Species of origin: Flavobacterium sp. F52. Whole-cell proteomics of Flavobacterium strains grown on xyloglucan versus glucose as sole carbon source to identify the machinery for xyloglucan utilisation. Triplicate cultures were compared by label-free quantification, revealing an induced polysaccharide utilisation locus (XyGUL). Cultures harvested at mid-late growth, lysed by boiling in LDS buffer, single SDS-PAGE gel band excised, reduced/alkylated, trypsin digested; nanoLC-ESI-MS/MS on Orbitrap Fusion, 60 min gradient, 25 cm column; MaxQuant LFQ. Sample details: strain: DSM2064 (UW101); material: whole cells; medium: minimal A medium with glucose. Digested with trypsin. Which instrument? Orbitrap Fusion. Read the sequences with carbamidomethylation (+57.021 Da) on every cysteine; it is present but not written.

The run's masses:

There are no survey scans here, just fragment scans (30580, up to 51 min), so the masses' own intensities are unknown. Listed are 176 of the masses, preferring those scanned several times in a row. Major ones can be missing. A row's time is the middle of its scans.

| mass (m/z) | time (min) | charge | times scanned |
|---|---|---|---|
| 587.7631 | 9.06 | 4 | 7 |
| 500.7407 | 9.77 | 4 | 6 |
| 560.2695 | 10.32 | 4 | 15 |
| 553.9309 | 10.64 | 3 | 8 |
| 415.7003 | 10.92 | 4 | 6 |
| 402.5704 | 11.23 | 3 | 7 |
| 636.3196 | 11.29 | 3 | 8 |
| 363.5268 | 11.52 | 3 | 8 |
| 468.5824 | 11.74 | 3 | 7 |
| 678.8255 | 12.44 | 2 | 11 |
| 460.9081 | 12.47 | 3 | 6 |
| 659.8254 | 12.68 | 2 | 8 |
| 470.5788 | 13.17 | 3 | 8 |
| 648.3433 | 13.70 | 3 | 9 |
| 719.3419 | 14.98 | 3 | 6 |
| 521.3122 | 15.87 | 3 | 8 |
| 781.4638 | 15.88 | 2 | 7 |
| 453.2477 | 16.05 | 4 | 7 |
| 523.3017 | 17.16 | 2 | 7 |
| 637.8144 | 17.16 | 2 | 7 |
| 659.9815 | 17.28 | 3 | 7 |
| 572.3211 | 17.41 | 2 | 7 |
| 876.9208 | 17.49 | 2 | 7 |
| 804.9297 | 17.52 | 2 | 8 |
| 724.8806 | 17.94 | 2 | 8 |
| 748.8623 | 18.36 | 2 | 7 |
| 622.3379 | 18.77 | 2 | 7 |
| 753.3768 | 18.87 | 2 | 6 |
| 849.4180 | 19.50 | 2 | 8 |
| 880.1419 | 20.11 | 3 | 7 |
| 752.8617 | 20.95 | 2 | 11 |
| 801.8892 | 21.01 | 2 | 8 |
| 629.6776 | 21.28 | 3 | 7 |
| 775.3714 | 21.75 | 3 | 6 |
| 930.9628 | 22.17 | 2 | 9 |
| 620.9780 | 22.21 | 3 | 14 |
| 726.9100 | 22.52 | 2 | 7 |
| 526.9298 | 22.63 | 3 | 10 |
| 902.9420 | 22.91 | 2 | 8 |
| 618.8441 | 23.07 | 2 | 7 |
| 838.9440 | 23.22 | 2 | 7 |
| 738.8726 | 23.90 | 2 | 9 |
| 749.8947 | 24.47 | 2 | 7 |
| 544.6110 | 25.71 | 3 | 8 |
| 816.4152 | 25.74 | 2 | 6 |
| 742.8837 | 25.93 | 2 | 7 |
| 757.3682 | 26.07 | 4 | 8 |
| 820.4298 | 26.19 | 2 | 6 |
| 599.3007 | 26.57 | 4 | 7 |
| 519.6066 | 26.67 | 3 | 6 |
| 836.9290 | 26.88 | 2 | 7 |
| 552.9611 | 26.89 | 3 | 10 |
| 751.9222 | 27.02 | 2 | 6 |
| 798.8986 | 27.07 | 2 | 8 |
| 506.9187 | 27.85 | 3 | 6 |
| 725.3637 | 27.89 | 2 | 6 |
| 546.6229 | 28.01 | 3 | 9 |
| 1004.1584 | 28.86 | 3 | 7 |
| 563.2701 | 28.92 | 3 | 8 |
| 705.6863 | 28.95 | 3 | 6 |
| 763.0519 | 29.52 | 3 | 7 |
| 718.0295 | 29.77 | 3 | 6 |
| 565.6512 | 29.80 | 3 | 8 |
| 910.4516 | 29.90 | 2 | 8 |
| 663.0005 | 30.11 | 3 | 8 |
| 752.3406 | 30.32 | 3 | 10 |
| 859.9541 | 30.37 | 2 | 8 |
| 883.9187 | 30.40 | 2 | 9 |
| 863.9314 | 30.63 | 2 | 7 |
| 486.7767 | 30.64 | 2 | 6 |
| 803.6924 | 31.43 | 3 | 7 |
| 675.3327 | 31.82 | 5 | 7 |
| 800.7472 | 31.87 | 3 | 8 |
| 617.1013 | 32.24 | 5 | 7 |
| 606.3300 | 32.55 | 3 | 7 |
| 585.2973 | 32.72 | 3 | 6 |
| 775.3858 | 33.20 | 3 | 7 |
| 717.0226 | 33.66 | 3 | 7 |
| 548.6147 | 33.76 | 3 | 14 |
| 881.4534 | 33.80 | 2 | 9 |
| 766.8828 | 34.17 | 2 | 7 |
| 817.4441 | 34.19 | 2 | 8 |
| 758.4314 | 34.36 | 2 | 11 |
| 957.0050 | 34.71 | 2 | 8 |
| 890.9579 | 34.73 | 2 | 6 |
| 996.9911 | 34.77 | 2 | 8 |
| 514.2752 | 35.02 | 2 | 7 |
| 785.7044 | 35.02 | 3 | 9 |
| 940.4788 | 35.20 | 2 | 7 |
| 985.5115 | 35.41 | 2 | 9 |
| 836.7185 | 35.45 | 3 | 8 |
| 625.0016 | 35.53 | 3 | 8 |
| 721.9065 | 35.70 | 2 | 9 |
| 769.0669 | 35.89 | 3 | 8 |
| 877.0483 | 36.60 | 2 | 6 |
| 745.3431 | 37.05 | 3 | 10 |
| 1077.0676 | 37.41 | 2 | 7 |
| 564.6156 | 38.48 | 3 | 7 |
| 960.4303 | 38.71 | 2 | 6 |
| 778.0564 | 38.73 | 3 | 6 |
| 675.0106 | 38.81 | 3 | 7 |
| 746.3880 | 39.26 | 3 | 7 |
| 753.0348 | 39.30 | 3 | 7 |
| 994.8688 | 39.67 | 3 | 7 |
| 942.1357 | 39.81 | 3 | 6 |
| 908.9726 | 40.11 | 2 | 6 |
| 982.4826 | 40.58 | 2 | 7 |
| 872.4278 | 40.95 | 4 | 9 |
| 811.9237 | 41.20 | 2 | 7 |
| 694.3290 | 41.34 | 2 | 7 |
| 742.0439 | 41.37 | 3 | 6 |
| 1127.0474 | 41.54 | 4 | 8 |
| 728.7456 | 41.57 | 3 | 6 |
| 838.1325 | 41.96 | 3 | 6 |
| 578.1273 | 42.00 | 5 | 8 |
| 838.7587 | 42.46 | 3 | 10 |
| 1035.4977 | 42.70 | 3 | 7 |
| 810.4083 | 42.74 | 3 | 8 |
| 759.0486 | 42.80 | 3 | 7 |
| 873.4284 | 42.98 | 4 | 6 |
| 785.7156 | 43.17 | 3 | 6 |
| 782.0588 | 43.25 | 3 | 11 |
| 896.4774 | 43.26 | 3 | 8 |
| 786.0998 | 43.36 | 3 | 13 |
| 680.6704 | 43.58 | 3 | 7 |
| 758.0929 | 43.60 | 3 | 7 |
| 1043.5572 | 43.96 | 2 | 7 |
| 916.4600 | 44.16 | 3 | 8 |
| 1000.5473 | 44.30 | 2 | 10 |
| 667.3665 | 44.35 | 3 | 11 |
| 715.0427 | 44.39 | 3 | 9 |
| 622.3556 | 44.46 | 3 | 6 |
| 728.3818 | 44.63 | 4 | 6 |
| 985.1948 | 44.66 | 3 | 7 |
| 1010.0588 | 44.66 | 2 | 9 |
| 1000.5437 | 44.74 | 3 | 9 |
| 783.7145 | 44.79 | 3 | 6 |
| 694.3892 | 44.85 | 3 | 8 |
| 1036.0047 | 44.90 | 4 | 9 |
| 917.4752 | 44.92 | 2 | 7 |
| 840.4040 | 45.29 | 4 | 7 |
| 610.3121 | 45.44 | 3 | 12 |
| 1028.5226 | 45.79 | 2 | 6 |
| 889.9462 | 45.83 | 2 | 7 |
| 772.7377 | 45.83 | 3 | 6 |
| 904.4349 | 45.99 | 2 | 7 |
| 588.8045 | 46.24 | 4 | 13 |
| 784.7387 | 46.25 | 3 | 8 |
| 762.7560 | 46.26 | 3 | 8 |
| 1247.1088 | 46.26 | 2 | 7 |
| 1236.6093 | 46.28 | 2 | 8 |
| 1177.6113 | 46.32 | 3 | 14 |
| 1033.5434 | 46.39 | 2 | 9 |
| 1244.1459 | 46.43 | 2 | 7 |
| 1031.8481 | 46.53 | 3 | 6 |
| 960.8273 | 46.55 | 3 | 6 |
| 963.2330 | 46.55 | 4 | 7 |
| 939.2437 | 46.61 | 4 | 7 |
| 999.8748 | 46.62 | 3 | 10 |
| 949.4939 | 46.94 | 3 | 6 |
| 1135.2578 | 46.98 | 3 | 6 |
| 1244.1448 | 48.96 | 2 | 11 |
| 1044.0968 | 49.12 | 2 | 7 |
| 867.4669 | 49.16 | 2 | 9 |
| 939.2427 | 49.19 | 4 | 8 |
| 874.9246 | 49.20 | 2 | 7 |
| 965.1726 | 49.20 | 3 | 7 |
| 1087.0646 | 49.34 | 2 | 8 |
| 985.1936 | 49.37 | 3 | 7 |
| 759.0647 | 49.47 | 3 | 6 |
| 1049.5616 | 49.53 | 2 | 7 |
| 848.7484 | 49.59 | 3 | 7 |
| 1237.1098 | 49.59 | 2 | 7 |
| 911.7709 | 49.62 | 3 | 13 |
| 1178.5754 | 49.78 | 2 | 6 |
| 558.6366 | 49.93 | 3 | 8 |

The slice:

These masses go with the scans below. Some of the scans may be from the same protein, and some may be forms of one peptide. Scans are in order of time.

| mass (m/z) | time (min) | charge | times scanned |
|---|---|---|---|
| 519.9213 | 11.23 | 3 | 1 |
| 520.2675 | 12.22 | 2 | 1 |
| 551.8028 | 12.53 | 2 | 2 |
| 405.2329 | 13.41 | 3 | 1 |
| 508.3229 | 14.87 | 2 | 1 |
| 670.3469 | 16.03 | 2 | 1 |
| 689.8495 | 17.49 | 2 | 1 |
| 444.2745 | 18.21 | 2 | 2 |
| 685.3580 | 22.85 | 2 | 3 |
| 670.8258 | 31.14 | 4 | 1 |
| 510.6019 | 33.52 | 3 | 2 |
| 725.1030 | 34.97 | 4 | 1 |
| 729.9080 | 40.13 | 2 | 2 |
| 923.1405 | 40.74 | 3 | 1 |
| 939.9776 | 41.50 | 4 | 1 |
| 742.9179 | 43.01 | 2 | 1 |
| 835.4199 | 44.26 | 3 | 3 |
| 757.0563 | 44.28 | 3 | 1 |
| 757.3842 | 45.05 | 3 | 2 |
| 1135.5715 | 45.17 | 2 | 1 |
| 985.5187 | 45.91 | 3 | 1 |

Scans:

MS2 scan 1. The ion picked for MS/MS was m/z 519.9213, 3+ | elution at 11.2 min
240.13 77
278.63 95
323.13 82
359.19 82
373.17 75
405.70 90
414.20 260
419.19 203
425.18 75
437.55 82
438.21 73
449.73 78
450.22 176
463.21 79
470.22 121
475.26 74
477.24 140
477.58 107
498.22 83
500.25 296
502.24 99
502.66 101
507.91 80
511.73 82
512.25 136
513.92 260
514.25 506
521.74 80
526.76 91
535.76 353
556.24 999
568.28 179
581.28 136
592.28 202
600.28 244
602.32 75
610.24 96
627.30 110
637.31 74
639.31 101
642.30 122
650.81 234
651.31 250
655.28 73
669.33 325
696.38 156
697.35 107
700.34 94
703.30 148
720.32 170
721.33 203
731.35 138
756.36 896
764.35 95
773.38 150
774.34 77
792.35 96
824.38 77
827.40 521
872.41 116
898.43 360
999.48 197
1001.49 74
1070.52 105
Annotated peaks: 419.19 [y3], 556.24 [y4], 278.63 [y4^2], 669.33 [y5], 756.36 [y6], 827.40 [y7], 414.20 [y7^2], 898.43 [y8], 449.73 [y8^2], 999.48 [y9], 500.25 [y9^2], 1070.52 [y10], 535.76 [y10^2], 600.28 [y11^2], 650.81 [y12^2], 359.19 [b3], 731.35 [b7], 651.31 [y5-H2O], 405.70 [y7-NH3^2], 526.76 [y10-H2O^2], 240.13 [b2-H2O], 470.22 [b4-H2O], 642.30 [b6-H2O], 513.92 [precursor-H2O^3], 514.25 [precursor-NH3^3], 373.17 [internal-EATA]
Ranked matches:
1. EKTEATAASIHEDR (prob. 0.99)

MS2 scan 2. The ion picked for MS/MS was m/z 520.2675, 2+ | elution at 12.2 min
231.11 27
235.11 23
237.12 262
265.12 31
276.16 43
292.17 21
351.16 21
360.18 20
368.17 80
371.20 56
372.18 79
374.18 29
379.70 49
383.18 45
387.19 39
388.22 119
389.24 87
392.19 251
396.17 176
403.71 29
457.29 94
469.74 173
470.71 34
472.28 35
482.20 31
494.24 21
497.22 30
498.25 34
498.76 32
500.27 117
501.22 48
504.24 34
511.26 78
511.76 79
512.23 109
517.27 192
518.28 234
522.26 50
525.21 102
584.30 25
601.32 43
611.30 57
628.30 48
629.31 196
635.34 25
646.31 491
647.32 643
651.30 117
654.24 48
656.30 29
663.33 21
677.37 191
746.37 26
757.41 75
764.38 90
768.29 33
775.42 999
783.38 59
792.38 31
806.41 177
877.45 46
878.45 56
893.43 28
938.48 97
Annotated peaks: 276.16 [y2], 389.24 [y3], 518.28 [y4], 647.32 [y5], 775.42 [y6], 388.22 [y6^2], 938.48 [y7], 469.74 [y7^2], 265.12 [b2], 522.26 [b4], 651.30 [b5], 764.38 [b6], 893.43 [b7], 500.27 [y4-H2O], 629.31 [y5-H2O], 757.41 [y6-H2O], 379.70 [y6-NH3^2], 504.24 [b4-H2O], 746.37 [b6-H2O], 374.18 [b6-NH3^2], 237.12 [a2], 511.26 [precursor-H2O^2], 511.76 [precursor-NH3^2], 372.18 [internal-EEL], 387.19 [internal-KEE], 501.22 [internal-EELE]
Ranked matches:
1. TYKEELEK (prob. 0.99)
Another precursor seems to contribute: YAEGYPGKR (2+), giving 457.29 [y4], 677.37 [y6], 806.41 [y7], 877.45 [y8]

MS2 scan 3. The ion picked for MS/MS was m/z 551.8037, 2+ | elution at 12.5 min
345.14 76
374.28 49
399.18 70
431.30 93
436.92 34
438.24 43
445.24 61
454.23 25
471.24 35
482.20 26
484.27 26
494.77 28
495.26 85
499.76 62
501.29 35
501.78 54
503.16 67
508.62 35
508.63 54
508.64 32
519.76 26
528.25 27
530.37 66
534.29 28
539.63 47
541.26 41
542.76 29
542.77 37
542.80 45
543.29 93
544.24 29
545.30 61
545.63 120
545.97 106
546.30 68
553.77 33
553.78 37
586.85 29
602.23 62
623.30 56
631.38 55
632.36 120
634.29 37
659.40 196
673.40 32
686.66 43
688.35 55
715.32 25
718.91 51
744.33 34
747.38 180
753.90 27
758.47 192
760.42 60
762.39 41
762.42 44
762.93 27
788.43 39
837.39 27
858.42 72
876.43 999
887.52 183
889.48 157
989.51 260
Annotated peaks: 374.28 [y3], 431.30 [y4], 530.37 [y5], 659.40 [y6], 758.47 [y7], 887.52 [y8], 501.29 [y9^2], 345.14 [b3], 542.80 [precursor-H2O^2], 543.29 [precursor-NH3^2]
Ranked matches:
1. TNEVEVGVKK (prob. 0.90)
Another precursor seems to contribute: IIEDEEVKK (2+), giving 471.24 [b4], 632.36 [y5], 747.38 [y6], 876.43 [y7], 989.51 [y8]

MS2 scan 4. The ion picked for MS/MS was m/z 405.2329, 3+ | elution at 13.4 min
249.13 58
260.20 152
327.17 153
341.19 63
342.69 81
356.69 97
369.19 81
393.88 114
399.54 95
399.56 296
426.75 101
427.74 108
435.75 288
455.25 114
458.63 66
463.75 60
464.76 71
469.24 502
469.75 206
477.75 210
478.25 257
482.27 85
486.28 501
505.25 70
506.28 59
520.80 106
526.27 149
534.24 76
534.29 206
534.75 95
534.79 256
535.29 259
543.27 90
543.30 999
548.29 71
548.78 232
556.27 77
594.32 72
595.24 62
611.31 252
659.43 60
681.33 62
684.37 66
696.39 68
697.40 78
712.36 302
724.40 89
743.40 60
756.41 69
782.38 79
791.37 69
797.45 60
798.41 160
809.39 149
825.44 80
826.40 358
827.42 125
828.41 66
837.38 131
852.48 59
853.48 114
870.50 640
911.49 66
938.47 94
Annotated peaks: 260.20 [y2], 870.50 [y7], 435.75 [y7^2], 486.28 [y8^2], 543.30 [y9^2], 556.27 [b5], 712.36 [b6], 356.69 [b6^2], 477.75 [b8^2], 534.29 [b9^2], 756.41 [y6-NH3], 852.48 [y7-H2O], 853.48 [y7-NH3], 426.75 [y7-H2O^2], 534.79 [y9-NH3^2], 327.17 [b3-NH3], 469.24 [b8-NH3^2], 399.56 [precursor-NH3^3], 369.19 [internal-PDR], 482.27 [internal-PDRL], 611.31 [internal-PDRLE], 724.40 [internal-PDRLEI], 535.29 [y9-NH3^2 13C]
Ranked matches:
1. KNTPDRLEIK (prob. 0.99)

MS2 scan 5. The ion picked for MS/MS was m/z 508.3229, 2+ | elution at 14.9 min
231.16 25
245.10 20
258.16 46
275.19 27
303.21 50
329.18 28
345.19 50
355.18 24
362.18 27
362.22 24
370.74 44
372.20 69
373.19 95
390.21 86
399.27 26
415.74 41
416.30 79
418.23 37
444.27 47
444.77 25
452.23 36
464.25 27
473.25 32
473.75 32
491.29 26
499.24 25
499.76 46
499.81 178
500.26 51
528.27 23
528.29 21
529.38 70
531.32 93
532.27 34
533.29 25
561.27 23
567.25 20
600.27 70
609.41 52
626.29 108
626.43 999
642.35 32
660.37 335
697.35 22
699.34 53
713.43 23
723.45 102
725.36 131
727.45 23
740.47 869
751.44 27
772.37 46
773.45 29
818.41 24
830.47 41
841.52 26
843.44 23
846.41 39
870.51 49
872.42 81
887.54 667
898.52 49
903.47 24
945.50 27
Annotated peaks: 303.21 [y2], 416.30 [y3], 529.38 [y4], 626.43 [y5], 740.47 [y6], 370.74 [y6^2], 887.54 [y7], 444.27 [y7^2], 390.21 [b3], 713.43 [b6], 841.52 [b7], 399.27 [y3-NH3], 609.41 [y5-NH3], 723.45 [y6-NH3], 870.51 [y7-NH3], 258.16 [b2-H2O], 372.20 [b3-H2O], 373.19 [b3-NH3], 362.22 [a3], 499.81 [precursor-NH3^2]
Ranked matches:
1. KFNPILKR (prob. 0.99)

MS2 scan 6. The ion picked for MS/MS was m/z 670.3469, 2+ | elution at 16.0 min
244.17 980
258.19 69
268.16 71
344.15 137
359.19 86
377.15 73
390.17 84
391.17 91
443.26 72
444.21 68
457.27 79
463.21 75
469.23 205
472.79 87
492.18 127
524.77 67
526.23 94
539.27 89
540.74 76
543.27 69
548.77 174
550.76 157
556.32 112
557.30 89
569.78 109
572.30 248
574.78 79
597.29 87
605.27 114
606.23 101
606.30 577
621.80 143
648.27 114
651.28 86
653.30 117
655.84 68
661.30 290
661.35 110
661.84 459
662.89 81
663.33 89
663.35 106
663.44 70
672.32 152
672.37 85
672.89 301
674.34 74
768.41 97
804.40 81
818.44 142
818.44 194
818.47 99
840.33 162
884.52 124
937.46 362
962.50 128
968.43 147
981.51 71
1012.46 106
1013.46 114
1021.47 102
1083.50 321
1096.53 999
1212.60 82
Annotated peaks: 244.17 [y2], 359.19 [y3], 1012.46 [y8], 1083.50 [y9], 606.30 [y10^2], 457.27 [b4], 572.30 [b5], 818.44 [b7], 981.51 [b8], 1096.53 [b9], 548.77 [b9^2], 597.29 [b10^2], 661.35 [precursor-H2O^2], 661.84 [precursor-NH3^2]
Ranked matches:
1. KKAEDVFYDPK (prob. 0.99)

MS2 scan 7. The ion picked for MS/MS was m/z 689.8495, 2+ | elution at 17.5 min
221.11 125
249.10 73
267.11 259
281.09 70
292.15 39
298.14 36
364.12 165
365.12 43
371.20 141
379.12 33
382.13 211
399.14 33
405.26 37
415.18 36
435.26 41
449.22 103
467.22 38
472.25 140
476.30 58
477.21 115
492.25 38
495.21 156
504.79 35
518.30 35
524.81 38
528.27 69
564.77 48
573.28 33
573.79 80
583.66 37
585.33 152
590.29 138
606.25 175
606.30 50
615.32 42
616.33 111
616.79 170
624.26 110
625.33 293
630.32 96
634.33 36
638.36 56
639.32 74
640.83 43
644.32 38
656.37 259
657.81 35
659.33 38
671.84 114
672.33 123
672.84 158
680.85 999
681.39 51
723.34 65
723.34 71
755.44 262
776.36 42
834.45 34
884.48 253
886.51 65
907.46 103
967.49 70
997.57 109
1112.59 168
Annotated peaks: 371.20 [y3], 472.25 [y4], 585.33 [y5], 656.37 [y6], 755.44 [y7], 884.48 [y8], 997.57 [y9], 1112.59 [y10], 625.33 [y11^2], 267.11 [b2], 382.13 [b3], 495.21 [b4], 624.26 [b5], 723.34 [b6], 907.46 [b8], 573.28 [b10^2], 616.79 [b11^2], 638.36 [y6-H2O], 616.33 [y11-H2O^2], 249.10 [b2-H2O], 364.12 [b3-H2O], 477.21 [b4-H2O], 606.25 [b5-H2O], 776.36 [b7-H2O], 467.22 [a4], 680.85 [precursor-H2O^2]
Ranked matches:
1. EHDIEVALTHSK (prob. 0.99)

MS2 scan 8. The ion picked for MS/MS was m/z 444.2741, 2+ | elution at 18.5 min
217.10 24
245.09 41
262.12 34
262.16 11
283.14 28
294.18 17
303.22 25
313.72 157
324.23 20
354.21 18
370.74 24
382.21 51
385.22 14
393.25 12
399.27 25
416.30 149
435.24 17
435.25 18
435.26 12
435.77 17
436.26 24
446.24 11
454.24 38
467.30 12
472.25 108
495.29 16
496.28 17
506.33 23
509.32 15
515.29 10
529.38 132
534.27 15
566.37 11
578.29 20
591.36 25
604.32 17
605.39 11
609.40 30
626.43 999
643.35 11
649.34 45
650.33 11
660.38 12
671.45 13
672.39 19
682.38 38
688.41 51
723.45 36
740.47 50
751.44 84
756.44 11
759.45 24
Relative to scan 5, the neutral mass is about 128.10 Da lighter. Recurring here: that scan's y2, y3, y4, y5, y6 and y6^2. Moved by the same mass: that scan's b3 to 262.12 (b2 here).
Annotated peaks: 303.22 [y2], 416.30 [y3], 529.38 [y4], 626.43 [y5], 313.72 [y5^2], 740.47 [y6], 370.74 [y6^2], 262.12 [b2], 472.25 [b4], 399.27 [y3-NH3], 609.40 [y5-NH3], 723.45 [y6-NH3], 245.09 [b2-NH3], 454.24 [b4-H2O], 435.77 [precursor-NH3^2], 324.23 [internal-PIL]
Ranked matches:
1. FNPILKR (prob. 0.98)
Another precursor seems to contribute: RDLSPLAGMDKK (3+), giving 385.22 [b3], 578.29 [y5], 649.34 [y6], 682.38 [b6]

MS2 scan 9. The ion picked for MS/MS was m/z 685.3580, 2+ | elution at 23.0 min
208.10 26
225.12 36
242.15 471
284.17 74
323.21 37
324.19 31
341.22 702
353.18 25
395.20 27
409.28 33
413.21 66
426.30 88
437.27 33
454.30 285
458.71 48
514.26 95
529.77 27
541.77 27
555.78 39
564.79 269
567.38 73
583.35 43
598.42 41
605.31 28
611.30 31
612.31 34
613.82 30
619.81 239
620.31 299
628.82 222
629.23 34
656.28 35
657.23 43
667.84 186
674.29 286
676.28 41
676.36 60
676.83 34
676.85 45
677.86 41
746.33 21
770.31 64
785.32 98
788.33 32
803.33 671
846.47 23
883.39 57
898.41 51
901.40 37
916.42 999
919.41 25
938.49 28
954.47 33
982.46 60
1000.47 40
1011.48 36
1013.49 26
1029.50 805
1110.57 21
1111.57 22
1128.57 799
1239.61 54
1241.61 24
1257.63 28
Annotated peaks: 284.17 [y2], 413.21 [y3], 514.26 [y4], 674.29 [y5], 803.33 [y6], 916.42 [y7], 458.71 [y7^2], 1029.50 [y8], 1128.57 [y9], 564.79 [y9^2], 628.82 [y10^2], 242.15 [b2], 341.22 [b3], 454.30 [b4], 567.38 [b5], 612.31 [b10^2], 395.20 [y3-H2O], 656.28 [y5-H2O], 785.32 [y6-H2O], 898.41 [y7-H2O], 1011.48 [y8-H2O], 555.78 [y9-H2O^2], 1239.61 [y10-NH3], 619.81 [y10-H2O^2], 620.31 [y10-NH3^2], 225.12 [b2-NH3], 323.21 [b3-H2O], 324.19 [b3-NH3], 437.27 [b4-NH3], 426.30 [a4], 676.36 [precursor-H2O^2], 676.85 [precursor-NH3^2]
Ranked matches:
1. IQVILECTEHK (prob. 0.99)

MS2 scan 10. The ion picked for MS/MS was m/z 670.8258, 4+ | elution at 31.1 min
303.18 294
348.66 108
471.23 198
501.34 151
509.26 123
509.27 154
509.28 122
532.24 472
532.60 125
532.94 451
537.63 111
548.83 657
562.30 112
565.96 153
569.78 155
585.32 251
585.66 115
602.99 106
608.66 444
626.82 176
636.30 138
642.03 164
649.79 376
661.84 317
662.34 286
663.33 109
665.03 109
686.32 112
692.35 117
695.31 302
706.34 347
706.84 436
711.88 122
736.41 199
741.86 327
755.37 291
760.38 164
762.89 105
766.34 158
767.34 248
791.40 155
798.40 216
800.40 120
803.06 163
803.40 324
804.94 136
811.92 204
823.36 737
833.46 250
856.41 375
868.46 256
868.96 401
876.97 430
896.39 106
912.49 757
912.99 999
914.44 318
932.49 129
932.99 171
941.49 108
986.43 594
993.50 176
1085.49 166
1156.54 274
Annotated peaks: 303.18 [y2], 532.24 [y4], 695.31 [y5], 766.34 [y6], 823.36 [y7], 986.43 [y8], 1085.49 [y9], 1156.54 [y10], 803.06 [y21^3], 856.41 [y22^3], 706.34 [b12^2], 471.23 [b12^3], 762.89 [b13^2], 798.40 [b14^2], 532.60 [b14^3], 993.50 [b18^2], 706.84 [b12^2 13C], 803.40 [y21^3 13C]
Ranked matches:
1. ICEAFRPVTAEHIAVYGAYNDQR (prob. 0.99)

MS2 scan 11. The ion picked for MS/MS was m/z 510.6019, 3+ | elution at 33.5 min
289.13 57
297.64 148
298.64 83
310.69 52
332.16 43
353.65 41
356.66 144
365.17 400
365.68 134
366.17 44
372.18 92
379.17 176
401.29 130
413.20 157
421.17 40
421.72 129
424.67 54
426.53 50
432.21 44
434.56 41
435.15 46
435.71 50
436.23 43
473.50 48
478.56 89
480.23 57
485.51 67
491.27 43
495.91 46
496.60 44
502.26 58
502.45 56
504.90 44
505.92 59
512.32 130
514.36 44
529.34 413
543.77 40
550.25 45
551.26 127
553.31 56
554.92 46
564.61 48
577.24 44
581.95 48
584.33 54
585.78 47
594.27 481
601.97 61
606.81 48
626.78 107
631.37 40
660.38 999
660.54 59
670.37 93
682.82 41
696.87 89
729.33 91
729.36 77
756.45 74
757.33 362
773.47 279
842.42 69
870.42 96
Annotated peaks: 401.29 [y3], 529.34 [y4], 660.38 [y5], 773.47 [y6], 480.23 [b4], 594.27 [b5], 297.64 [b5^2], 757.33 [b6], 379.17 [b6^2], 870.42 [b7], 435.71 [b7^2], 512.32 [y4-NH3], 756.45 [y6-NH3], 577.24 [b5-NH3], 289.13 [b5-NH3^2], 842.42 [a7]
Ranked matches:
1. ARHDNYLMQLLR (prob. 0.99)

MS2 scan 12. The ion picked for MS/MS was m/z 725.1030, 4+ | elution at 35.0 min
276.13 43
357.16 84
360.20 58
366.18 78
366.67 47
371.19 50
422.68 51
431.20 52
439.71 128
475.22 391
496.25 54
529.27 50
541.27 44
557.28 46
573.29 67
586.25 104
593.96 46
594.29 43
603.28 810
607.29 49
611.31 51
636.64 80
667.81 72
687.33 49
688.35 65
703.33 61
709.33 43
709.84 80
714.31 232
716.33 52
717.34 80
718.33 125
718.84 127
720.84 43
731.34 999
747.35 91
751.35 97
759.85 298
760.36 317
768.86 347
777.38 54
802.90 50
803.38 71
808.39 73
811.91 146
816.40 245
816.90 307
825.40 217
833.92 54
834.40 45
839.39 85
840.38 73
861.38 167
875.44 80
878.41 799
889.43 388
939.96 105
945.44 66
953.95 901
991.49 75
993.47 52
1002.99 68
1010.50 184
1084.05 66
Annotated peaks: 360.20 [y3], 475.22 [y4], 603.28 [y5], 731.34 [y6], 366.18 [y6^2], 878.41 [y7], 439.71 [y7^2], 991.49 [y8], 496.25 [y8^2], 607.29 [b5], 667.81 [b11^2], 718.33 [b12^2], 768.86 [b13^2], 825.40 [b14^2], 889.43 [b15^2], 953.95 [b16^2], 1010.50 [b17^2], 808.39 [b20^3], 586.25 [y5-NH3], 714.31 [y6-NH3], 357.16 [y6-H2O^2], 861.38 [y7-NH3], 431.20 [y7-NH3^2], 594.29 [b10-H2O^2], 709.33 [b12-H2O^2], 759.85 [b13-H2O^2], 760.36 [b13-NH3^2], 816.40 [b14-H2O^2], 816.90 [b14-NH3^2], 945.44 [b16-NH3^2], 720.84 [precursor-NH3^4], 276.13 [internal-FQ], 371.19 [internal-IQE], 718.84 [b12^2 13C]
Ranked matches:
1. NLQNHYNAIHETTIQELFQQDNAR (prob. 0.99)

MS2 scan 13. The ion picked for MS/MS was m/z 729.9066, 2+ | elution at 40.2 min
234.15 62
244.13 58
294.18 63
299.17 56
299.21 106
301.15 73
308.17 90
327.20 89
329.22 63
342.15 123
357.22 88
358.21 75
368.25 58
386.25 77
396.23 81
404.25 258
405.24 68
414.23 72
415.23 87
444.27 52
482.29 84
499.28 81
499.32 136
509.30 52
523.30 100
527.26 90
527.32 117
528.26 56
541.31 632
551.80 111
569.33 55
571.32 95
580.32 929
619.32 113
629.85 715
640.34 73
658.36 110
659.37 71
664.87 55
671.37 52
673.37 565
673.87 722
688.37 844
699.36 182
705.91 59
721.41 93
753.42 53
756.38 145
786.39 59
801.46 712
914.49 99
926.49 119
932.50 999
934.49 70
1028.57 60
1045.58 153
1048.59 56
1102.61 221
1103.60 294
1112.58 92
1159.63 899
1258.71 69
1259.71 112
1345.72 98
Annotated peaks: 234.15 [y2], 404.25 [y4], 541.31 [y5], 688.37 [y6], 801.46 [y7], 932.50 [y8], 1045.58 [y9], 523.30 [y9^2], 1102.61 [y10], 551.80 [y10^2], 1159.63 [y11], 580.32 [y11^2], 1258.71 [y12], 629.85 [y12^2], 1345.72 [y13], 673.37 [y13^2], 357.22 [b4], 414.23 [b5], 527.32 [b6], 658.36 [b7], 1112.58 [b11], 329.22 [y3-H2O], 914.49 [y8-H2O], 1028.57 [y9-NH3], 571.32 [y11-H2O^2], 396.23 [b5-H2O], 509.30 [b6-H2O], 640.34 [b7-H2O], 753.42 [b8-H2O], 721.41 [precursor-NH3^2], 244.13 [internal-SVG], 301.15 [internal-SVGG], 308.17 [internal-HGI], 327.20 [internal-VGGL], 342.15 [internal-FHG], 358.21 [internal-LML], 415.23 [internal-GLML], 673.87 [y13^2 13C]
Ranked matches:
1. ISVGGLMLFHGISK (prob. 0.99)

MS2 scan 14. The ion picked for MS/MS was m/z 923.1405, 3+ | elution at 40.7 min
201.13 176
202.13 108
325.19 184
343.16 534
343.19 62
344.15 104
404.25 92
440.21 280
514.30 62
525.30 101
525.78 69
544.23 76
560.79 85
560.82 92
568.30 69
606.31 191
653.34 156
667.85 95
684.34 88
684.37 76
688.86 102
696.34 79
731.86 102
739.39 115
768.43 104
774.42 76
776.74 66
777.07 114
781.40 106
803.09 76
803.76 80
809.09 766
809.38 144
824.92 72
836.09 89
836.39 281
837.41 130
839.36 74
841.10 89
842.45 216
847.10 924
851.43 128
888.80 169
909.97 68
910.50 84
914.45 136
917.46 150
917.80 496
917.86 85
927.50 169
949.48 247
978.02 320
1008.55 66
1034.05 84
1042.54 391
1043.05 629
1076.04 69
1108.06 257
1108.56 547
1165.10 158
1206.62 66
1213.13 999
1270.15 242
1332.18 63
Annotated peaks: 404.25 [y3], 606.31 [y5], 836.39 [y7], 949.48 [y8], 1206.62 [y11], 653.34 [y12^2], 688.86 [y13^2], 842.45 [y16^2], 927.50 [y18^2], 978.02 [y19^2], 1042.54 [y20^2], 1108.06 [y21^2], 1213.13 [y23^2], 809.09 [y23^3], 1270.15 [y24^2], 847.10 [y24^3], 343.16 [b3], 440.21 [b4], 684.34 [b6], 731.86 [b14^2], 781.40 [b15^2], 824.92 [b16^2], 909.97 [b18^2], 917.46 [precursor-NH3^3], 325.19 [internal-INP], 1043.05 [y20^2 13C], 1108.56 [y21^2 13C]
Ranked matches:
1. DINPLMETGIHGIAVSGIITESDEKK (prob. 0.99)

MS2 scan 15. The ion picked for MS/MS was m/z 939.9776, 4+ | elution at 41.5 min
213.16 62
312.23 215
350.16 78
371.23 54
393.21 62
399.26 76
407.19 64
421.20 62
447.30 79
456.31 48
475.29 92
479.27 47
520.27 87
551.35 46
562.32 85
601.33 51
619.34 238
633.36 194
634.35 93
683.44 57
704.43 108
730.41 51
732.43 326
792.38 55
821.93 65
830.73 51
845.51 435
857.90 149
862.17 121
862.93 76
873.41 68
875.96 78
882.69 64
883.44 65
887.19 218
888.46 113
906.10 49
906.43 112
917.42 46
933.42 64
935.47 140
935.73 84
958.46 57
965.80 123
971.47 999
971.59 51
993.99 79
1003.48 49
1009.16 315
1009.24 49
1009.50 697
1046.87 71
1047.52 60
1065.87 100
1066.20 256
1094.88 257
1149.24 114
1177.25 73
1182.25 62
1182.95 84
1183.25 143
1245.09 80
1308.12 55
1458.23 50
Annotated peaks: 792.38 [y15^2], 857.90 [y16^2], 1308.12 [y25^2], 906.10 [y26^3], 971.47 [y28^3], 1009.16 [y29^3], 1046.87 [y30^3], 1065.87 [y31^3], 1094.88 [y32^3], 1149.24 [y33^3], 1182.25 [y34^3], 312.23 [b3], 475.29 [b4], 562.32 [b5], 619.34 [b6], 732.43 [b7], 845.51 [b8], 601.33 [b6-H2O], 447.30 [a4], 704.43 [a7], 935.47 [precursor-H2O^4], 935.73 [precursor-NH3^4], 371.23 [internal-SGIL], 407.19 [internal-VYSG], 421.20 [internal-YSGI], 906.43 [y26^3 13C], 1009.50 [y29^3 13C], 1066.20 [y31^3 13C]
Ranked matches:
1. IVVYSGILPVTQDESGLATVMGHEVSHALANHGAQR (prob. 0.90)

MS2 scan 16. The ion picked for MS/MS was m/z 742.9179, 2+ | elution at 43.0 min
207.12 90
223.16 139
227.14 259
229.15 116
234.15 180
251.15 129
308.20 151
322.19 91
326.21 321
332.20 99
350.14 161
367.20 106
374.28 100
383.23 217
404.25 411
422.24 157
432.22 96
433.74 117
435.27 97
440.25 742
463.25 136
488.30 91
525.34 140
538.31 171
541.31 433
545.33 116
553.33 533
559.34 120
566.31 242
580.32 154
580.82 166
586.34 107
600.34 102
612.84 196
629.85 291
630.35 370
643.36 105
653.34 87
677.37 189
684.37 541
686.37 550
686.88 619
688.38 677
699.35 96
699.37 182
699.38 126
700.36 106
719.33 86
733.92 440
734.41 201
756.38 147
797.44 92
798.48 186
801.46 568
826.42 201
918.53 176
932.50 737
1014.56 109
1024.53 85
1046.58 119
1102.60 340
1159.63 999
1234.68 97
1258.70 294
Compared with scan 13, this peptide measures about 26.02 Da heavier. Shared peaks include that scan's y6, y7, y8, y10, y11, y11^2, y12 and y12^2. Moved by the same mass: that scan's b4 to 383.23, b5 to 440.25, b6 to 553.33, b7 to 684.37.
Annotated peaks: 234.15 [y2], 404.25 [y4], 541.31 [y5], 688.38 [y6], 801.46 [y7], 932.50 [y8], 1102.60 [y10], 1159.63 [y11], 580.32 [y11^2], 1258.70 [y12], 629.85 [y12^2], 326.21 [b3], 383.23 [b4], 440.25 [b5], 553.33 [b6], 684.37 [b7], 308.20 [b3-H2O], 422.24 [b5-H2O], 525.34 [a6], 733.92 [precursor-H2O^2], 734.41 [precursor-NH3^2], 630.35 [y12^2 13C]
Ranked matches:
1. (+26)-ISVGGLMLFHGISK (prob. 0.50)

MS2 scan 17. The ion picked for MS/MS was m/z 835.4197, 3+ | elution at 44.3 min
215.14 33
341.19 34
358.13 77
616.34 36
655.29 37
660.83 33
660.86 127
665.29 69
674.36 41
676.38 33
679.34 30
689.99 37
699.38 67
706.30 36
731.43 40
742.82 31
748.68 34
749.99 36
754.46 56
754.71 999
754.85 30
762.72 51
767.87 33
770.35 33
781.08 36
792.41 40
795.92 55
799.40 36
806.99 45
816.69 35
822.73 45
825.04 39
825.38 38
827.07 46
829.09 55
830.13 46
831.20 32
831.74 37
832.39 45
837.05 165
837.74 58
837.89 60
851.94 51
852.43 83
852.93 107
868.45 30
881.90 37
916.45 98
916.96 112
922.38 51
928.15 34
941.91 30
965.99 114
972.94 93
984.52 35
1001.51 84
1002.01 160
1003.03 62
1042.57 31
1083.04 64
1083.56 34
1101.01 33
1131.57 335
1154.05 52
Annotated peaks: 984.52 [y8], 1131.57 [y9], 851.94 [y14^2], 916.45 [y15^2], 965.99 [y16^2], 1001.51 [y17^2], 1083.04 [y18^2], 754.71 [y19^3], 792.41 [y20^3], 215.14 [a2], 1002.01 [y17^2 13C]
Ranked matches:
1. EIPYAVEIVTEEFHETDTIIR (prob. 0.90)

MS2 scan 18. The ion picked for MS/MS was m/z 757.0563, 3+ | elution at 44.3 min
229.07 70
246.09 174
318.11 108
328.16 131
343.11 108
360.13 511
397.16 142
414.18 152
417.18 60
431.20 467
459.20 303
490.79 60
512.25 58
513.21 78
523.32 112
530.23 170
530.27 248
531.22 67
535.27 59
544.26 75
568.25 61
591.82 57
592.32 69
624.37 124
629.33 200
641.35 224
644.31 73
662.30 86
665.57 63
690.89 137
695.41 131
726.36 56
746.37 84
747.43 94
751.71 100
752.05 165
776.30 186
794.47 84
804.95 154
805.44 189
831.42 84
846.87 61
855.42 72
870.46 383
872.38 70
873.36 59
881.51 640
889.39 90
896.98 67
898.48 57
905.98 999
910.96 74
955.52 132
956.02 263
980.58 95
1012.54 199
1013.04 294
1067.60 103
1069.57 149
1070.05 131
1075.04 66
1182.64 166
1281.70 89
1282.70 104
Annotated peaks: 523.32 [y4], 624.37 [y5], 695.41 [y6], 794.47 [y7], 881.51 [y8], 980.58 [y9], 490.79 [y9^2], 1067.60 [y10], 1182.64 [y11], 591.82 [y11^2], 1281.70 [y12], 641.35 [y12^2], 690.89 [y13^2], 747.43 [y14^2], 804.95 [y15^2], 870.46 [y16^2], 905.98 [y17^2], 955.52 [y18^2], 1012.54 [y19^2], 1069.57 [y20^2], 246.09 [b2], 360.13 [b3], 459.20 [b4], 530.23 [b5], 776.30 [b7], 889.39 [b8], 896.98 [y17-H2O^2], 229.07 [b2-NH3], 343.11 [b3-NH3], 513.21 [b5-NH3], 872.38 [b8-NH3], 431.20 [a4], 318.11 [internal-AMD], 328.16 [internal-NNV], 417.18 [internal-VAMD], 592.32 [y11^2 13C], 805.44 [y15^2 13C], 956.02 [y18^2 13C], 1013.04 [y19^2 13C], 1282.70 [y12 13C]
Ranked matches:
1. MNNVAMDIVVDSVSVATTFKK (prob. 0.99)

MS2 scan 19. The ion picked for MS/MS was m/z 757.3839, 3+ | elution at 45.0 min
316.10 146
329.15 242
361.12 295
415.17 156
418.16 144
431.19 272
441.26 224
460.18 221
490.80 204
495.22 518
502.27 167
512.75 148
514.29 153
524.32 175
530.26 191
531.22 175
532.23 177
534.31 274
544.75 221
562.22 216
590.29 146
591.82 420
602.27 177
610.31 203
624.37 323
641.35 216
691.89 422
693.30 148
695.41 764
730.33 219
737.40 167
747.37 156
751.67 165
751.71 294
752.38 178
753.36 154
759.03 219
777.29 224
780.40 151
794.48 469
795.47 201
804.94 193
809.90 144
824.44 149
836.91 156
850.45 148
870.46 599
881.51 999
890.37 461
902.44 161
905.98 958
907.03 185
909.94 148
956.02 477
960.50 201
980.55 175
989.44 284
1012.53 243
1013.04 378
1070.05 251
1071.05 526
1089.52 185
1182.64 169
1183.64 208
Compared with scan 18, the neutral mass is about 0.98 Da heavier. Recurring here: that scan's y8, y11, y11^2, y12^2, y15^2, y16^2, y17^2 and y19^2. Shifted by that mass: scan 18's b3 to 361.12, b4 to 460.18, b5 to 531.22, b7 to 777.29, b8 to 890.37.
Annotated peaks: 624.37 [y5], 695.41 [y6], 794.48 [y7], 881.51 [y8], 441.26 [y8^2], 534.31 [y10^2], 1182.64 [y11], 591.82 [y11^2], 641.35 [y12^2], 804.94 [y15^2], 870.46 [y16^2], 905.98 [y17^2], 1012.53 [y19^2], 1070.05 [y20^2], 361.12 [b3], 460.18 [b4], 531.22 [b5], 777.29 [b7], 890.37 [b8], 989.44 [b9], 751.71 [precursor-NH3^3], 329.15 [internal-N(deam)NV], 431.19 [internal-AMDI], 1013.04 [y19^2 13C], 1183.64 [y11 13C]
Ranked matches:
1. MN(deam)NVAMDIVVDSVSVATTFKK (prob. 0.65)
2. MNN(deam)VAMDIVVDSVSVATTFKK (prob. 0.35)
The peaks do not settle the modification site.

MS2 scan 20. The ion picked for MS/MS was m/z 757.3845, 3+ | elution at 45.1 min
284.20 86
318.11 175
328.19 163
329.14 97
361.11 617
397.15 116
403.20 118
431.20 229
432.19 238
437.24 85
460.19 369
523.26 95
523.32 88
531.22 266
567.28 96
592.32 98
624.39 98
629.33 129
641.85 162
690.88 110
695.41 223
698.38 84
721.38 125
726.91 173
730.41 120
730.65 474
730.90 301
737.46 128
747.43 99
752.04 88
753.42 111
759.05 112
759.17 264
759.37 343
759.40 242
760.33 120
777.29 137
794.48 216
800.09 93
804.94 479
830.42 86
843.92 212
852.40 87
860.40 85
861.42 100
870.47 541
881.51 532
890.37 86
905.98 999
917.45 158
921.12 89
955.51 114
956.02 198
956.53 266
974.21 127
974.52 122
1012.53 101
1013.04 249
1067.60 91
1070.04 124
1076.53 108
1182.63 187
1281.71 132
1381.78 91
Against scan 18, this peptide measures about 0.98 Da heavier. Shared peaks include that scan's y12, y13^2, y14^2, y15^2, y16^2, y17^2, y18^2 and y19^2. Moved by the same mass: scan 18's b3 to 361.11, b4 to 460.19, b5 to 531.22, b7 to 777.29, b8 to 890.37.
Annotated peaks: 523.32 [y4], 695.41 [y6], 794.48 [y7], 881.51 [y8], 1067.60 [y10], 1182.63 [y11], 1281.71 [y12], 690.88 [y13^2], 747.43 [y14^2], 804.94 [y15^2], 870.47 [y16^2], 905.98 [y17^2], 955.51 [y18^2], 1012.53 [y19^2], 1070.04 [y20^2], 361.11 [b3], 460.19 [b4], 531.22 [b5], 777.29 [b7], 890.37 [b8], 432.19 [a4], 318.11 [internal-AMD], 328.19 [internal-DIV], 329.14 [internal-N(deam)NV], 956.02 [y18^2 13C], 956.53 [y18^2 13C2]
Ranked matches:
1. MN(deam)NVAMDIVVDSVSVATTFKK (prob. 0.70)
2. MNN(deam)VAMDIVVDSVSVATTFKK (prob. 0.25)
The peaks do not settle the modification site.

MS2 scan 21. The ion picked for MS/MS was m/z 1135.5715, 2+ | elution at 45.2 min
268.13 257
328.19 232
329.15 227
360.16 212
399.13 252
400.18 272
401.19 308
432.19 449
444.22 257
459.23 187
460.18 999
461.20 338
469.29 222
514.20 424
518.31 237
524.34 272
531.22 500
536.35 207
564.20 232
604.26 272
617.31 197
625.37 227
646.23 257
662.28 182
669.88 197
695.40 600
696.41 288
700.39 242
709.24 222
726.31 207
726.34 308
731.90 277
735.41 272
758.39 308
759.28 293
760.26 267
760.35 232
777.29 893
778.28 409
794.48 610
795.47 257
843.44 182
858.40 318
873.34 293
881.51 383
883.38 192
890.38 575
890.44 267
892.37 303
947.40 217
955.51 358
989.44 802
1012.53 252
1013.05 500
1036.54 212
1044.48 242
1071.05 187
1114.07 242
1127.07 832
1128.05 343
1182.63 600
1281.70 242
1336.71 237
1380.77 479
Against scan 18, this peptide measures about 0.98 Da heavier. Shared peaks include that scan's y7, y8, y11, y12, y18^2 and y19^2. Moved by the same mass: that scan's b4 to 460.18, b5 to 531.22, b7 to 777.29, b8 to 890.38.
Annotated peaks: 794.48 [y7], 881.51 [y8], 1182.63 [y11], 1281.70 [y12], 1380.77 [y13], 955.51 [y18^2], 1012.53 [y19^2], 460.18 [b4], 531.22 [b5], 777.29 [b7], 890.38 [b8], 989.44 [b9], 514.20 [b5-NH3], 759.28 [b7-H2O], 760.26 [b7-NH3], 873.34 [b8-NH3], 432.19 [a4], 328.19 [internal-DIV]
Ranked matches:
1. MN(deam)NVAMDIVVDSVSVATTFKK (prob. 0.80)
2. MNN(deam)VAMDIVVDSVSVATTFKK (prob. 0.20)
The peaks do not settle the modification site.

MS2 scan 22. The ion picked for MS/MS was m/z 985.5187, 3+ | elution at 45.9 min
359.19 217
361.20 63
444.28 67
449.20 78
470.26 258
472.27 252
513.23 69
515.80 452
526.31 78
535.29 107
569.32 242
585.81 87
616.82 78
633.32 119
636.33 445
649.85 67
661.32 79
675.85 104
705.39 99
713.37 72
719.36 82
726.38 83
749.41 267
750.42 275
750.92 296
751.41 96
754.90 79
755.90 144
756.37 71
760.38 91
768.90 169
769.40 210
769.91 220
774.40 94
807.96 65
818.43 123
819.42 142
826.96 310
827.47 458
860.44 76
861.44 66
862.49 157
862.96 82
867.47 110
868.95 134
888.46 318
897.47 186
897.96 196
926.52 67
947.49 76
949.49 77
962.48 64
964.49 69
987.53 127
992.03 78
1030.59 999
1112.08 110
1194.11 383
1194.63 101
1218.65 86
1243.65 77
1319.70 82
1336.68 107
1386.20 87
Annotated peaks: 535.29 [y5], 636.33 [y6], 749.41 [y7], 862.49 [y8], 1030.59 [y10], 515.80 [y10^2], 1218.65 [y12], 1319.70 [y13], 1112.08 [y20^2], 470.26 [b5], 569.32 [b6], 675.85 [b12^2], 768.90 [b13^2], 818.43 [b14^2], 868.95 [b15^2], 897.47 [b16^2], 760.38 [b13-NH3^2], 860.44 [b15-NH3^2], 888.46 [b16-H2O^2], 449.20 [internal-ADVY], 769.40 [b13^2 13C]
Ranked matches:
1. LAVADVYNQTFKWVTGMPALLTSATTR (prob. 0.99)

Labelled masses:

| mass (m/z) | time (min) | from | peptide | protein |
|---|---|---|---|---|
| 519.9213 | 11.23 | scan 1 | EKTEATAASIHEDR | - |
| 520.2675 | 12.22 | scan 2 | TYKEELEK | - |
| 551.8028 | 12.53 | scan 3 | TNEVEVGVKK | - |
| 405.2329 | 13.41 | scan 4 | KNTPDRLEIK | rpmG |
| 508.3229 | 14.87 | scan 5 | KFNPILKR | rpmG |
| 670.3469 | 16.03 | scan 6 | KKAEDVFYDPK | - |
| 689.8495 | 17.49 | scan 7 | EHDIEVALTHSK | - |
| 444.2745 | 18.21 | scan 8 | FNPILKR | rpmG |
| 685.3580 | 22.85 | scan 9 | IQVILECTEHK | rpmG |
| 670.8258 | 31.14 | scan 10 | ICEAFRPVTAEHIAVYGAYNDQR | - |
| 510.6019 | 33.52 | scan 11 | ARHDNYLMQLLR | - |
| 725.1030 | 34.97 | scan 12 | NLQNHYNAIHETTIQELFQQDNAR | - |
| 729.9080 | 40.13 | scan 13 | ISVGGLMLFHGISK | - |
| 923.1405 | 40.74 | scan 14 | DINPLMETGIHGIAVSGIITESDEKK | - |
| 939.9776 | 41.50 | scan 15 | IVVYSGILPVTQDESGLATVMGHEVSHALANHGAQR | - |
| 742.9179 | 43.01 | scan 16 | (+26)-ISVGGLMLFHGISK (uncertain) | - |
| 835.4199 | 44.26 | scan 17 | EIPYAVEIVTEEFHETDTIIR | - |
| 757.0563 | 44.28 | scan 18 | MNNVAMDIVVDSVSVATTFKK | - |
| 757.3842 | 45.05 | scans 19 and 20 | MN(deam)NVAMDIVVDSVSVATTFKK (site uncertain) | - |
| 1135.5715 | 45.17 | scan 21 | MN(deam)NVAMDIVVDSVSVATTFKK (site uncertain) | - |
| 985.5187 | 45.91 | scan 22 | LAVADVYNQTFKWVTGMPALLTSATTR | - |

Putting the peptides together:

- Scans 4, 5, 8 and 9: 4 peptides of Large ribosomal subunit protein bL33 (rpmG, A0A0X8C847, Flavobacterium columnare). These scans cover residues 8-18 and 35-52 of its 60 residues.